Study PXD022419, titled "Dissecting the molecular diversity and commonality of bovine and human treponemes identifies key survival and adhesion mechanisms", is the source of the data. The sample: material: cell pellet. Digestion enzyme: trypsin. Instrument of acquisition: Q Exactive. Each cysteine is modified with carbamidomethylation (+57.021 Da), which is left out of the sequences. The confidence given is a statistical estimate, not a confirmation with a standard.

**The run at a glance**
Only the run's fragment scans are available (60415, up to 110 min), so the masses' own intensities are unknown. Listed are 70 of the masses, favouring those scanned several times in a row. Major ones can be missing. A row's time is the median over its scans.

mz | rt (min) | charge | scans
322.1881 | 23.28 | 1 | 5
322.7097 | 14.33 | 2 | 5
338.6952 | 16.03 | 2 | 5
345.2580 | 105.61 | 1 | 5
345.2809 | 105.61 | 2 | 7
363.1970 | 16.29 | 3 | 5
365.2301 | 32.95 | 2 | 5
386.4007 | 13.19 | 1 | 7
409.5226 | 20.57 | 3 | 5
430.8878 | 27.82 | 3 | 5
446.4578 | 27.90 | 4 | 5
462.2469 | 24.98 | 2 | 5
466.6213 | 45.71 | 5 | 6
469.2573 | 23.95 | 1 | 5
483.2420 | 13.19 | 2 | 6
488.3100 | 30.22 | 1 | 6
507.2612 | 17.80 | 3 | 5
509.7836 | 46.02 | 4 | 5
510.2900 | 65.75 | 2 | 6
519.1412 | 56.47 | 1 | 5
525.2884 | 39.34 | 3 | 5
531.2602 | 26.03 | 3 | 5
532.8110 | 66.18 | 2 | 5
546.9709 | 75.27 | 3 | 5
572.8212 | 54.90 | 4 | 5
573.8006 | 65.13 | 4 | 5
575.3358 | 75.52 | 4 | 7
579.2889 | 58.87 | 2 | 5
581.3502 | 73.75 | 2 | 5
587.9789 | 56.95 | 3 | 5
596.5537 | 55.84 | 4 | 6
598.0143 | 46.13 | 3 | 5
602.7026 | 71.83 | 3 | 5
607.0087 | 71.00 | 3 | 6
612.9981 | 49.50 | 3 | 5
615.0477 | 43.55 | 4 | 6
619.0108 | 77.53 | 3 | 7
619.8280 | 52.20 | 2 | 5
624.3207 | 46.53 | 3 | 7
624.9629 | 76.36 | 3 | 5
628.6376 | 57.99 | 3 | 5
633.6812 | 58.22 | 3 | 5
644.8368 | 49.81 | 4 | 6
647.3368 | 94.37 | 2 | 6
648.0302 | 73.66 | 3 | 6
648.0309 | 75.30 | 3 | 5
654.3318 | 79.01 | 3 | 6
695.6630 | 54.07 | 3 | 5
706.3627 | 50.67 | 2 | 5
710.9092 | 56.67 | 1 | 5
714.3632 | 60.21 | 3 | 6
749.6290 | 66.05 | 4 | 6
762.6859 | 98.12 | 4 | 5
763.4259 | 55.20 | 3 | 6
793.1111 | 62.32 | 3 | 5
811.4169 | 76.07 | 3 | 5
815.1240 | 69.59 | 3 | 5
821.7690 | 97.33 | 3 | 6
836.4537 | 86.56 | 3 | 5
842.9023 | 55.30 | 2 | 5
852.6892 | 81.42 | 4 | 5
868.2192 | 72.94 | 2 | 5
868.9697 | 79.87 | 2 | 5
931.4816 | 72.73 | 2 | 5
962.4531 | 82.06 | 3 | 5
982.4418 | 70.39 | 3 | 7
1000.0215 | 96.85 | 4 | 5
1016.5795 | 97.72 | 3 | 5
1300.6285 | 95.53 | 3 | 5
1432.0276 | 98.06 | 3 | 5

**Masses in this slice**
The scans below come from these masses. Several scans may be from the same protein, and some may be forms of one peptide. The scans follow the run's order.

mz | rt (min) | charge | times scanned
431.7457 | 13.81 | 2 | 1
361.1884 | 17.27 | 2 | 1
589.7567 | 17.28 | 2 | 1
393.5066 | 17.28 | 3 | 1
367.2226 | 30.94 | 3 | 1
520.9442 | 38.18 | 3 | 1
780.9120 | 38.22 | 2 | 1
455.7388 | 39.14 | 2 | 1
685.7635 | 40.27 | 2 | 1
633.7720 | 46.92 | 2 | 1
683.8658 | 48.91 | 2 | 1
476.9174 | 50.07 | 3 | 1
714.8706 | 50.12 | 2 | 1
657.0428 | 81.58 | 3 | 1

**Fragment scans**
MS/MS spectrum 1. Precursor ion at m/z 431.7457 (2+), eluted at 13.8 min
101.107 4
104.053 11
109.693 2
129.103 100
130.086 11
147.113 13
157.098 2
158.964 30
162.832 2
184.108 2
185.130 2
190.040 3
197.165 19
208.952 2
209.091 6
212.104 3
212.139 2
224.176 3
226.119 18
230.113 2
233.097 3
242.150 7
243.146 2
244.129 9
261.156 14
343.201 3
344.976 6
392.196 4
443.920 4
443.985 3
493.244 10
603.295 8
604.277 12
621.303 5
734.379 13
Fragment ions:
* 147.113 = y1 +K
* 261.156 = y2 +N
* 392.196 = y3 +M
* 493.244 = y4 +T
* 621.303 = y5 +Q
* 734.379 = y6 +I
* 129.103 = y1-H2O
* 130.086 = y1-NH3
* 243.146 = y2-H2O
* 244.129 = y2-NH3
* 603.295 = y5-H2O
* 604.277 = y5-NH3
* 224.176 = b2-H2O
* 101.107 = a1
* 104.053 = imm. M
Call: KIQTMNK - almost certain
Source protein: Glutamate--tRNA ligase (gltX, A0A0B7GWK5, Treponema phagedenis)

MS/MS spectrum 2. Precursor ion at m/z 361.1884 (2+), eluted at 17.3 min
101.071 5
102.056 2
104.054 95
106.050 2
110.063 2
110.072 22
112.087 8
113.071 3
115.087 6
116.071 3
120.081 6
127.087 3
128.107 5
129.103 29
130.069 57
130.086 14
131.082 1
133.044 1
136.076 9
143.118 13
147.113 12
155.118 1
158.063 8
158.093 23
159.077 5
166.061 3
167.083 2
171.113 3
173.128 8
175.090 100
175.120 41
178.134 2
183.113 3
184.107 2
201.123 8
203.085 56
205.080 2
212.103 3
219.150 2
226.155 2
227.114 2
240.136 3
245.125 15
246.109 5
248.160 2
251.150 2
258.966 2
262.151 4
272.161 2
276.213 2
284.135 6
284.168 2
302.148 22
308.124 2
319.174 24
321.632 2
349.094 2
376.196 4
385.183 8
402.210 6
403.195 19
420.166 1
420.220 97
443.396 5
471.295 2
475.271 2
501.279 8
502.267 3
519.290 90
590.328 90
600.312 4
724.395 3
Fragment ions:
* 175.120 = y1 +R
* 262.151 = y2 +S
* 319.174 = y3 +G
* 420.220 = y4 +T
* 519.290 = y5 +V
* 590.328 = y6 +A
* 203.085 = b2 +MA
* 158.093 = y1-NH3
* 245.125 = y2-NH3
* 402.210 = y4-H2O
* 501.279 = y5-H2O
* 502.267 = y5-NH3
* 175.090 = a2
* 131.082 = int. TG-CO
* 143.118 = int. AV-CO
* 159.077 = int. TG
* 171.113 = int. AV
* 173.128 = int. VT-CO
* 183.113 = int. VT-H2O
* 201.123 = int. VT
* 246.109 = int. TGS
* 272.161 = int. AVT
* 104.054 = imm. M
* 112.087 = imm. R-NH3
Call: MAVTGSR - almost certain
Source protein: Glutamate--tRNA ligase (gltX, A0A0B7GWK5, Treponema phagedenis)

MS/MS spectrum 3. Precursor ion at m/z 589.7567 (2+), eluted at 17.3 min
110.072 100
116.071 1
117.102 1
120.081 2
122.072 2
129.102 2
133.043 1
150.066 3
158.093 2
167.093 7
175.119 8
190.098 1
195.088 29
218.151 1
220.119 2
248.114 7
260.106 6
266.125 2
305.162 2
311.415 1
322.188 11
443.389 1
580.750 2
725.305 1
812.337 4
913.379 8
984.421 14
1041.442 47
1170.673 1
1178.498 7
Fragment ions:
* 175.119 = y1 +R
* 322.188 = y2 +F
* 725.305 = y5 +CNE
* 812.337 = y6 +S
* 913.379 = y7 +T
* 984.421 = y8 +A
* 1041.442 = y9 +G
* 195.088 = b2 +HG
* 266.125 = b3 +A
* 158.093 = y1-NH3
* 305.162 = y2-NH3
* 248.114 = b3-H2O
* 167.093 = a2
* 580.750 = p-H2O^2
* 1178.498 = p
* 110.072 = imm. H
* 120.081 = imm. F
* 133.043 = imm. C(cam)
Call: HGATSCNEFR - almost certain
Source protein: Glutamate--tRNA ligase (gltX, A0A0B7GWK5, Treponema phagedenis)

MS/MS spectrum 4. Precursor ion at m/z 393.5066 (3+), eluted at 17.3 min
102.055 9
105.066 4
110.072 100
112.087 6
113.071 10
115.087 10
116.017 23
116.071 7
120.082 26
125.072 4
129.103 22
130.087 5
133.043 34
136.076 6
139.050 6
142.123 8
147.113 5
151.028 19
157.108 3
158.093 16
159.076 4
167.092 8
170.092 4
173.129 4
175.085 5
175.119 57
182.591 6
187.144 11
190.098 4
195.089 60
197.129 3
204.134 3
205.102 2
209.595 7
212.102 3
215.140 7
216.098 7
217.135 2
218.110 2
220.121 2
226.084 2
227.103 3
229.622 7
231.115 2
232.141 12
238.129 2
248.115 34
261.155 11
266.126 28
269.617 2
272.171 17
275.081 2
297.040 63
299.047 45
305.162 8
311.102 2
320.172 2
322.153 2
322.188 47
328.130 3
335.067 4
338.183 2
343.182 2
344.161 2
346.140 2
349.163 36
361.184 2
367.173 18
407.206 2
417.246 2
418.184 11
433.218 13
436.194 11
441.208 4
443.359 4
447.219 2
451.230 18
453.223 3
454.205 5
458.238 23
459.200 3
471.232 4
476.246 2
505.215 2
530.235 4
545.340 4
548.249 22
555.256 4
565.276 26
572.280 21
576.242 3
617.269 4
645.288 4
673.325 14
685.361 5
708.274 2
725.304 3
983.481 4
Same neutral mass as scan 3, in a different charge state and at about the same time. Recurring here: scan 3's b2, b3, y1, y2 and y5.
Fragment ions:
* 175.119 = y1 +R
* 322.188 = y2 +F
* 451.230 = y3 +E
* 565.276 = y4 +N
* 725.304 = y5 +C
* 195.089 = b2 +HG
* 266.126 = b3 +A
* 367.173 = b4 +T
* 454.205 = b5 +S
* 157.108 = y1-H2O
* 158.093 = y1-NH3
* 305.162 = y2-NH3
* 433.218 = y3-H2O
* 548.249 = y4-NH3
* 708.274 = y5-NH3
* 248.115 = b3-H2O
* 349.163 = b4-H2O
* 175.085 = b4-H2O^2
* 436.194 = b5-H2O
* 167.092 = a2
* 238.129 = a3
* 275.081 = int. CN
* 102.055 = imm. E
* 110.072 = imm. H
* 112.087 = imm. R-NH3
* 120.082 = imm. F
* 133.043 = imm. C(cam)
Call: HGATSCNEFR - almost certain
Source protein: Glutamate--tRNA ligase (gltX, A0A0B7GWK5, Treponema phagedenis)
Probably mixed in: ITNPEGR/2 at m/z 393.71, with b2 215.140, y2 232.141, y3 361.184, y4 458.238, y5 572.280, y6 673.325

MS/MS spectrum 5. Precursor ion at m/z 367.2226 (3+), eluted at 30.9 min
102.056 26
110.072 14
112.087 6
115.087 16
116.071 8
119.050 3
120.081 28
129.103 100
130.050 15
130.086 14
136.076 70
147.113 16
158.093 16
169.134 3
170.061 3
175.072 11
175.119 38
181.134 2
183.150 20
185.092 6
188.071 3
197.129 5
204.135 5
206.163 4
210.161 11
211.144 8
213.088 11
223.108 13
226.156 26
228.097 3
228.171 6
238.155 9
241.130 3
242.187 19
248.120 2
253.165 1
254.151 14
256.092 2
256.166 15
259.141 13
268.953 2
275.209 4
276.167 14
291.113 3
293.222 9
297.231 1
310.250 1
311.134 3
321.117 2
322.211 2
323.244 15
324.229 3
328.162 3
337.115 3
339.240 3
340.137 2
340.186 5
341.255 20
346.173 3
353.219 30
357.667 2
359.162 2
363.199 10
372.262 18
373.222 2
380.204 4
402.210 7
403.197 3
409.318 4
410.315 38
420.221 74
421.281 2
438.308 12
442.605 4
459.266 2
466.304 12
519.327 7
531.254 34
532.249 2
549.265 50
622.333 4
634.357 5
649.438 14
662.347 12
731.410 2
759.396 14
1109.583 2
Fragment ions:
* 175.119 = y1 +R
* 276.167 = y2 +T
* 363.199 = y3 +S
* 420.221 = y4 +G
* 549.265 = y5 +E
* 662.347 = y6 +L
* 759.396 = y7 +P
* 380.204 = y7^2
* 242.187 = b2 +LK
* 341.255 = b3 +V
* 438.308 = b4 +P
* 158.093 = y1-NH3
* 259.141 = y2-NH3
* 346.173 = y3-NH3
* 402.210 = y4-H2O
* 403.197 = y4-NH3
* 531.254 = y5-H2O
* 323.244 = b3-H2O
* 324.229 = b3-NH3
* 421.281 = b4-NH3
* 211.144 = b4-NH3^2
* 410.315 = a4
* 340.186 = int. PLE
* 102.056 = imm. E
* 112.087 = imm. R-NH3
Call: LKVPLEGSTR - almost certain
Source protein: Glutamate--tRNA ligase (gltX, A0A0B7GWK5, Treponema phagedenis)

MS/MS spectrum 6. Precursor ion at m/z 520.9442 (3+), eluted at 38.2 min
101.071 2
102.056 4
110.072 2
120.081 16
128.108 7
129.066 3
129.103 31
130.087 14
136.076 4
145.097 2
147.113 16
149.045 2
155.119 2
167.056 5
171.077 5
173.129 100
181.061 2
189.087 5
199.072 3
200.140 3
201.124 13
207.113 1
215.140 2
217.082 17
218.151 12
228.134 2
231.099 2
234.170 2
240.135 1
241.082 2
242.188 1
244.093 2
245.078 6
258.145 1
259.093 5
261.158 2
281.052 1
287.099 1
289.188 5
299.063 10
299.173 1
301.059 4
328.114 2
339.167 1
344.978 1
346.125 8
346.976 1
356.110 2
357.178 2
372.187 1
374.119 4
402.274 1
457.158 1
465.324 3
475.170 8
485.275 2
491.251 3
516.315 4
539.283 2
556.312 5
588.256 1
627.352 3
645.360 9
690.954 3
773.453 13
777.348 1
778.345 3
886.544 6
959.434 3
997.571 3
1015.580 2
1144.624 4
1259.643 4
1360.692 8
Fragment ions:
* 147.113 = y1 +K
* 218.151 = y2 +A
* 289.188 = y3 +A
* 145.097 = y3^2
* 402.274 = y4 +L
* 516.315 = y5 +N
* 645.360 = y6 +E
* 773.453 = y7 +K
* 886.544 = y8 +I
* 1015.580 = y9 +E
* 1144.624 = y10 +E
* 1259.643 = y11 +D
* 1360.692 = y12 +T
* 201.124 = b2 +SL
* 129.103 = y1-H2O
* 130.087 = y1-NH3
* 200.140 = y2-H2O
* 627.352 = y6-H2O
* 997.571 = y9-H2O
* 173.129 = a2
* 189.087 = int. TD-CO
* 199.072 = int. TD-H2O
* 215.140 = int. LT
* 217.082 = int. TD
* 228.134 = int. NL
* 231.099 = int. EE-CO
* 240.135 = int. KE-H2O
* 241.082 = int. EE-H2O
* 242.188 = int. IK
* 244.093 = int. EN
* 245.078 = int. DE
* 258.145 = int. KE
* 259.093 = int. EE
* 299.173 = int. NLA
* 328.114 = int. TDE-H2O
* 339.167 = int. ENL-H2O
* 346.125 = int. TDE
* 356.110 = int. DEE-H2O
* 357.178 = int. ENL
* 372.187 = int. KEN
* 374.119 = int. DEE
* 475.170 = int. TDEE
* 485.275 = int. IKEN
* 102.056 = imm. E
Call: SLTDEEIKENLAAK - almost certain
Source protein: Glutamate--tRNA ligase (gltX, A0A0B7GWK5, Treponema phagedenis)

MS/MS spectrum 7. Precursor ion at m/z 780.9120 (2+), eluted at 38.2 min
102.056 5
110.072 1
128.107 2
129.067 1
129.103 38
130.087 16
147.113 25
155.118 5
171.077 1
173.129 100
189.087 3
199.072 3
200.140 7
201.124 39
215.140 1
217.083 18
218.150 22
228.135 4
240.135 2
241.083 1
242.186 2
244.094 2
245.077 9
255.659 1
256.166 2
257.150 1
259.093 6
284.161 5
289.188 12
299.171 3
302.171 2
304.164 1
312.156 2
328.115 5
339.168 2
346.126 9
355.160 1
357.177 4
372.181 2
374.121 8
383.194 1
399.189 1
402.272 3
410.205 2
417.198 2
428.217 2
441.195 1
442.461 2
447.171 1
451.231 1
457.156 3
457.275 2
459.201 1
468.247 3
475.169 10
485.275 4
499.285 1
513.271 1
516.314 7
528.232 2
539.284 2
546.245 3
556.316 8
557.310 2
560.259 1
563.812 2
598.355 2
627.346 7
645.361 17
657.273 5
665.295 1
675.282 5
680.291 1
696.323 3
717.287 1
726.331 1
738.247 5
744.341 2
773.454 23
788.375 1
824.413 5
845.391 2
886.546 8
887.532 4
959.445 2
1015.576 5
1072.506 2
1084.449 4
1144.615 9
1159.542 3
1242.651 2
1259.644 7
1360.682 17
The same neutral mass as scan 6, at another charge and at about the same time. Shared peaks include scan 6's y5, y6, y7, y8, y9, y10, y11 and y12.
Fragment ions:
* 147.113 = y1 +K
* 218.150 = y2 +A
* 289.188 = y3 +A
* 402.272 = y4 +L
* 516.314 = y5 +N
* 645.361 = y6 +E
* 773.454 = y7 +K
* 886.546 = y8 +I
* 1015.576 = y9 +E
* 1144.615 = y10 +E
* 1259.644 = y11 +D
* 1360.682 = y12 +T
* 201.124 = b2 +SL
* 302.171 = b3 +T
* 417.198 = b4 +D
* 546.245 = b5 +E
* 675.282 = b6 +E
* 788.375 = b7 +I
* 1159.542 = b10 +KEN
* 129.103 = y1-H2O
* 130.087 = y1-NH3
* 200.140 = y2-H2O
* 499.285 = y5-NH3
* 627.346 = y6-H2O
* 563.812 = y10-H2O^2
* 284.161 = b3-H2O
* 399.189 = b4-H2O
* 528.232 = b5-H2O
* 657.273 = b6-H2O
* 173.129 = a2
* 189.087 = int. TD-CO
* 199.072 = int. TD-H2O
* 215.140 = int. LT
* 217.083 = int. TD
* 228.135 = int. NL
* 241.083 = int. EE-H2O
* 242.186 = int. IK
* 244.094 = int. EN
* 245.077 = int. DE
* 256.166 = int. LAA
* 259.093 = int. EE
* 299.171 = int. NLA
* 328.115 = int. TDE-H2O
* 339.168 = int. ENL-H2O
* 346.126 = int. TDE
* 357.177 = int. ENL
* 374.121 = int. DEE
* 428.217 = int. ENLA
* 475.169 = int. TDEE
* 485.275 = int. IKEN
* 102.056 = imm. E
Call: SLTDEEIKENLAAK - almost certain
Source protein: Glutamate--tRNA ligase (gltX, A0A0B7GWK5, Treponema phagedenis)

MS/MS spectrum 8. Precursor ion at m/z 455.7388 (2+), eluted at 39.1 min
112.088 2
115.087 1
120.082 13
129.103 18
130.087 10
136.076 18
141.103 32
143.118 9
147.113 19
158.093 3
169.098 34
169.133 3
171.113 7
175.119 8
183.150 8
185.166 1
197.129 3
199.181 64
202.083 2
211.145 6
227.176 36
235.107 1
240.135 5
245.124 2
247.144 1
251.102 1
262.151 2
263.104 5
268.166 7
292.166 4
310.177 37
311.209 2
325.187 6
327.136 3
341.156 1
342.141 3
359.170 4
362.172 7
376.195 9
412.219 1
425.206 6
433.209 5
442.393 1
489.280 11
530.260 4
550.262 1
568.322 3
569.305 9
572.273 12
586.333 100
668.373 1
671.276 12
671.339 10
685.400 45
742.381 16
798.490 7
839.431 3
Fragment ions:
* 147.113 = y1 +K
* 310.177 = y2 +Y
* 425.206 = y3 +D
* 572.273 = y4 +F
* 671.339 = y5 +V
* 742.381 = y6 +A
* 839.431 = y7 +P
* 169.098 = b2 +AP
* 240.135 = b3 +A
* 129.103 = y1-H2O
* 130.087 = y1-NH3
* 292.166 = y2-H2O
* 141.103 = a2
* 268.166 = int. PAV
* 362.172 = int. VFD
* 433.209 = int. AVFD
* 530.260 = int. PAVFD
* 120.082 = imm. F
* 136.076 = imm. Y
Call: APAVFDYK - almost certain
Source protein: Glutamate--tRNA ligase (gltX, A0A0B7GWK5, Treponema phagedenis)

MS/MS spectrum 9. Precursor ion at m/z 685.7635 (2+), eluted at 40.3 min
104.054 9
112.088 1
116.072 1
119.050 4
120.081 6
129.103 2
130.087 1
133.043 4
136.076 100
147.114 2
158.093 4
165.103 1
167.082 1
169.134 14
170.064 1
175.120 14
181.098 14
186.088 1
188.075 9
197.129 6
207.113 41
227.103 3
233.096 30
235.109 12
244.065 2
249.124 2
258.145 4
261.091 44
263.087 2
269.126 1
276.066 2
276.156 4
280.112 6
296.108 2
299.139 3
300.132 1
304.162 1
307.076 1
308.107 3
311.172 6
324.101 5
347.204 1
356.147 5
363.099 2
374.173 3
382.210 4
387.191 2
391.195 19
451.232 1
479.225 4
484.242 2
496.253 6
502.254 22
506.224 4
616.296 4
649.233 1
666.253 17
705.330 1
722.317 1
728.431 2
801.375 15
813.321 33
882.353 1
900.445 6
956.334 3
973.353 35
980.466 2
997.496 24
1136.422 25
Fragment ions:
* 175.120 = y1 +R
* 304.162 = y2 +E
* 391.195 = y3 +S
* 506.224 = y4 +D
* 666.253 = y5 +C
* 813.321 = y6 +F
* 973.353 = y7 +C
* 1136.422 = y8 +Y
* 235.109 = b2 +AY
* 158.093 = y1-NH3
* 374.173 = y3-NH3
* 649.233 = y5-NH3
* 956.334 = y7-NH3
* 207.113 = a2
* 276.066 = int. CD
* 280.112 = int. CF-CO
* 296.108 = int. YC-CO
* 308.107 = int. CF
* 324.101 = int. YC
* 363.099 = int. CDS
* 112.088 = imm. R-NH3
* 120.081 = imm. F
* 133.043 = imm. C(cam)
* 136.076 = imm. Y
Call: AYYCFCDSER - almost certain
Source protein: Glutamate--tRNA ligase (gltX, A0A0B7GWK5, Treponema phagedenis)
Probably mixed in: MEIPVNANPEEK/2 at m/z 685.84, with y1 147.114, b2 261.091, y2 276.156, y4 502.254, y5 616.296, y7 801.375, y8 900.445, y9 997.496

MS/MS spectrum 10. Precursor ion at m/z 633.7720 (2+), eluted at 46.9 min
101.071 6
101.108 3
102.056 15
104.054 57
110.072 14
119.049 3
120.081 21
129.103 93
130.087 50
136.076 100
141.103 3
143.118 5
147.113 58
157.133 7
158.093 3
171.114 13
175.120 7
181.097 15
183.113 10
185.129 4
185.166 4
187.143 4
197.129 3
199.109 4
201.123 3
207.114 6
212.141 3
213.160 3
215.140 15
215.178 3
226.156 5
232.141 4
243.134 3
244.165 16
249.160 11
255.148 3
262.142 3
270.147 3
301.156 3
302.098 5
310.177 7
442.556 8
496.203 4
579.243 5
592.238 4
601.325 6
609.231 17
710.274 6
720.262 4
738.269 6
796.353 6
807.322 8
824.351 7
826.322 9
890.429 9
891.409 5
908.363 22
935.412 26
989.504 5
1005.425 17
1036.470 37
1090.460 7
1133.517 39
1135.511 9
Fragment ions: no assignments
Call: none found

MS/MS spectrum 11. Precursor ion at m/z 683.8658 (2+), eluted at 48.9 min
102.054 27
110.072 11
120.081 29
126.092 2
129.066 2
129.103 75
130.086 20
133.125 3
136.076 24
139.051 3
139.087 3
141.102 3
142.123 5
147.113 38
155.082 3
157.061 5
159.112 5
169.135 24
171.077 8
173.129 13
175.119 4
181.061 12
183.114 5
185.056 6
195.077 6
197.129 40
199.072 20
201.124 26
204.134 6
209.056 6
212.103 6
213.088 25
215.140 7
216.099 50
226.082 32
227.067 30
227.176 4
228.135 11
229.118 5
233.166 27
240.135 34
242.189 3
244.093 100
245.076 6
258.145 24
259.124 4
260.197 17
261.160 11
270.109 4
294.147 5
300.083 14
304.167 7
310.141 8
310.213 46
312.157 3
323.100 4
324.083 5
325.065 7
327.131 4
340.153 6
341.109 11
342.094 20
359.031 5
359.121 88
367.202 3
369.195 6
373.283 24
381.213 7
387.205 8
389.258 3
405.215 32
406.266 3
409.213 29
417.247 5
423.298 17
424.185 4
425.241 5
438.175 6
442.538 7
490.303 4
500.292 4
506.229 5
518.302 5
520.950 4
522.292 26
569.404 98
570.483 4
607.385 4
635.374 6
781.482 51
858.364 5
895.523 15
Fragment ions:
* 147.113 = y1 +K
* 260.197 = y2 +L
* 373.283 = y3 +L
* 569.404 = y5 +PV
* 781.482 = y7 +PD
* 895.523 = y8 +N
* 244.093 = b2 +NE
* 359.121 = b3 +D
* 129.103 = y1-H2O
* 130.086 = y1-NH3
* 242.189 = y2-H2O
* 226.082 = b2-H2O
* 227.067 = b2-NH3
* 341.109 = b3-H2O
* 342.094 = b3-NH3
* 216.099 = a2
* 169.135 = int. PV-CO
* 197.129 = int. PV
* 201.124 = int. DI-CO
* 212.103 = int. NP
* 213.088 = int. PD
* 227.176 = int. LL
* 228.135 = int. IN
* 229.118 = int. DI
* 245.076 = int. ED
* 310.141 = int. PDP
* 310.213 = int. PVL
* 312.157 = int. DPV
* 327.131 = int. NPD
* 423.298 = int. PVLL
* 424.185 = int. NPDP
* 425.241 = int. DPVL
* 522.292 = int. PDPVL
* 635.374 = int. PDPVLL
* 102.054 = imm. E
Call: NEDINPDPVLLK - almost certain
Source protein: Glutamate--tRNA ligase (gltX, A0A0B7GWK5, Treponema phagedenis)

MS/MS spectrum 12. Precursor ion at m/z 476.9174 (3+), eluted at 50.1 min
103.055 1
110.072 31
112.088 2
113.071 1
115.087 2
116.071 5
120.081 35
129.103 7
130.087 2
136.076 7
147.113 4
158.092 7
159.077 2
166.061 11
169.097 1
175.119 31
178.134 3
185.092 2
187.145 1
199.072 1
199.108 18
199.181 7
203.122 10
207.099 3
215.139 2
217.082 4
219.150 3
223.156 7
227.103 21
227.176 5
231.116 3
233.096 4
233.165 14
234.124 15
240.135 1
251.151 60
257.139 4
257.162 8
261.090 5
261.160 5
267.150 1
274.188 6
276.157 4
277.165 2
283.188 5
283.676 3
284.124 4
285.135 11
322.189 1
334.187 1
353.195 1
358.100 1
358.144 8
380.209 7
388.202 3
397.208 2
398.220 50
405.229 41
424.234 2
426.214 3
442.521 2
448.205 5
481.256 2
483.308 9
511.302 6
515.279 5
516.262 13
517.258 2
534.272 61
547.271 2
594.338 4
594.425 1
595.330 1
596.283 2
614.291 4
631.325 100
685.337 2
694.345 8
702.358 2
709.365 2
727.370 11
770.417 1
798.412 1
Fragment ions:
* 175.119 = y1 +R
* 274.188 = y2 +V
* 405.229 = y3 +M
* 534.272 = y4 +E
* 631.325 = y5 +P
* 702.358 = y6 +A
* 516.262 = y9^2 +LTD
* 251.151 = b2 +LH
* 398.220 = b3 +F
* 511.302 = b4 +L
* 798.412 = b7 +TDA
* 158.092 = y1-NH3
* 257.162 = y2-NH3
* 388.202 = y3-NH3
* 614.291 = y5-NH3
* 685.337 = y6-NH3
* 380.209 = b3-H2O
* 594.338 = b5-H2O
* 709.365 = b6-H2O
* 223.156 = a2
* 483.308 = a4
* 770.417 = a7
* 169.097 = int. AP
* 187.145 = int. LT-CO
* 199.072 = int. TD-H2O
* 199.108 = int. PE-CO
* 203.122 = int. MV-CO
* 215.139 = int. LT
* 217.082 = int. TD
* 227.103 = int. PE
* 231.116 = int. MV
* 233.096 = int. EM-CO
* 233.165 = int. FL-CO
* 257.139 = int. HF-CO
* 261.090 = int. EM
* 261.160 = int. FL
* 284.124 = int. DAP
* 285.135 = int. HF
* 358.144 = int. PEM
* 110.072 = imm. H
* 112.088 = imm. R-NH3
* 120.081 = imm. F
Call: LHFLTDAPEMVR - almost certain
Source protein: Glutamate--tRNA ligase (gltX, A0A0B7GWK5, Treponema phagedenis)

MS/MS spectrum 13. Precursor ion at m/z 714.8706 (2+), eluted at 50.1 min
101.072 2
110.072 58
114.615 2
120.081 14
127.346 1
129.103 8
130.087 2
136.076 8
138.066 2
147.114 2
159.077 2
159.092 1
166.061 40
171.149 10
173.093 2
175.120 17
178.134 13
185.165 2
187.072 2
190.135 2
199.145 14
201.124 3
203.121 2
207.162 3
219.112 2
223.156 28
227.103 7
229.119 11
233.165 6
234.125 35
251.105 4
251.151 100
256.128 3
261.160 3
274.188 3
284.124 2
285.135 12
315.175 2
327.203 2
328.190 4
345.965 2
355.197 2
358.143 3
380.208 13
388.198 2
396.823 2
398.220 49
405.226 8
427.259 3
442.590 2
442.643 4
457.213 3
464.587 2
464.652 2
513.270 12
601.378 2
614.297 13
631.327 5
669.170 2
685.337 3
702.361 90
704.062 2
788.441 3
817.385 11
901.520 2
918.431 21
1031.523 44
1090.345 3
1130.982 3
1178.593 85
The same neutral mass as scan 12, at another charge and at about the same time. Recurring here: that scan's b2, b3, y1, y2, y3, y5 and y6.
Fragment ions:
* 175.120 = y1 +R
* 274.188 = y2 +V
* 405.226 = y3 +M
* 631.327 = y5 +PE
* 702.361 = y6 +A
* 817.385 = y7 +D
* 918.431 = y8 +T
* 1031.523 = y9 +L
* 1178.593 = y10 +F
* 251.151 = b2 +LH
* 398.220 = b3 +F
* 388.198 = y3-NH3
* 614.297 = y5-NH3
* 685.337 = y6-NH3
* 380.208 = b3-H2O
* 223.156 = a2
* 159.077 = int. DA-CO
* 187.072 = int. DA
* 227.103 = int. PE
* 233.165 = int. FL-CO
* 261.160 = int. FL
* 284.124 = int. DAP
* 285.135 = int. HF
* 358.143 = int. PEM
* 457.213 = int. PEMV
* 110.072 = imm. H
* 120.081 = imm. F
Call: LHFLTDAPEMVR - almost certain
Source protein: Glutamate--tRNA ligase (gltX, A0A0B7GWK5, Treponema phagedenis)

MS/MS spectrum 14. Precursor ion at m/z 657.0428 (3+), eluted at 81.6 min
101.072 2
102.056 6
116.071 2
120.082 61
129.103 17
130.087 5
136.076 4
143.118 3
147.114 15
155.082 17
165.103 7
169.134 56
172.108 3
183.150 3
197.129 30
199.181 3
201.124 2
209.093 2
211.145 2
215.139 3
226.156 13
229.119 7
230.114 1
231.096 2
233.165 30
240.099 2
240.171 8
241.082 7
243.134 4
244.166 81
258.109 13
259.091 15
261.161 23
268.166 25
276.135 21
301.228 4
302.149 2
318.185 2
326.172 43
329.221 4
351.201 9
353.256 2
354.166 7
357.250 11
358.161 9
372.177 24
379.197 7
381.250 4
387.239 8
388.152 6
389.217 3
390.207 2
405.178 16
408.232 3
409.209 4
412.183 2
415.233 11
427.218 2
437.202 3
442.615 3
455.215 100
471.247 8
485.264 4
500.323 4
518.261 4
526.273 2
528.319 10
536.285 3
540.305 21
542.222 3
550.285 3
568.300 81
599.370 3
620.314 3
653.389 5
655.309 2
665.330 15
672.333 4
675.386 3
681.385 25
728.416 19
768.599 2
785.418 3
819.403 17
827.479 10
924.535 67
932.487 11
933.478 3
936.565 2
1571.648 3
Fragment ions:
* 147.114 = y1 +K
* 244.166 = y2 +P
* 357.250 = y3 +I
* 599.370 = y5 +EI
* 728.416 = y6 +E
* 827.479 = y7 +V
* 924.535 = y8 +P
* 261.161 = b2 +FL
* 408.232 = b3 +F
* 536.285 = b4 +Q
* 665.330 = b5 +E
* 819.403 = b7 +PG
* 932.487 = b8 +L
* 129.103 = y1-H2O
* 130.087 = y1-NH3
* 226.156 = y2-H2O
* 233.165 = a2
* 268.166 = int. PGL
* 326.172 = int. PVE
* 354.166 = int. EEI-H2O
* 358.161 = int. VEE
* 372.177 = int. EEI
* 381.250 = int. PGLL
* 389.217 = int. LFQ
* 405.178 = int. FQE
* 412.183 = int. QEPG
* 455.215 = int. PVEE
* 471.247 = int. VEEI
* 485.264 = int. EEII
* 518.261 = int. LFQE
* 568.300 = int. PVEEI
* 681.385 = int. PVEEII
* 101.072 = imm. Q
* 102.056 = imm. E
* 120.082 = imm. F
Call: FLFQEPGLLPVEEIIPK - almost certain
Source protein: Glutamate--tRNA ligase (gltX, A0A0B7GWK5, Treponema phagedenis)

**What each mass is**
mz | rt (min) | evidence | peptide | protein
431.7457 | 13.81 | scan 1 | KIQTMNK | gltX
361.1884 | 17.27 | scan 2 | MAVTGSR | gltX
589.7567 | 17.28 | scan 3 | HGATSCNEFR | gltX
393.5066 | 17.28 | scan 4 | HGATSCNEFR | gltX
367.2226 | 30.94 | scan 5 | LKVPLEGSTR | gltX
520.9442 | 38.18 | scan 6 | SLTDEEIKENLAAK | gltX
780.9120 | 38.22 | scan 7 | SLTDEEIKENLAAK | gltX
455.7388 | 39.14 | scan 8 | APAVFDYK | gltX
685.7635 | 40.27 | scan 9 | AYYCFCDSER | gltX
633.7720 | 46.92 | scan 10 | unassigned | -
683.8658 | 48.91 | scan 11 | NEDINPDPVLLK | gltX
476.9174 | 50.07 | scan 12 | LHFLTDAPEMVR | gltX
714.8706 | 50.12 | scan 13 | LHFLTDAPEMVR | gltX
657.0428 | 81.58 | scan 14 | FLFQEPGLLPVEEIIPK | gltX

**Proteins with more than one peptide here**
- Scans 1, 2, 3, 4, 5, 6, 7, 8, 9, 11, 12, 13 and 14: 10 peptides of Glutamate--tRNA ligase (gltX, A0A0B7GWK5, Treponema phagedenis). These scans cover residues 103-112, 118-124, 135-148, 155-164, 177-188, 256-265, 309-316, 390-418 and 471-477 of its 506 residues.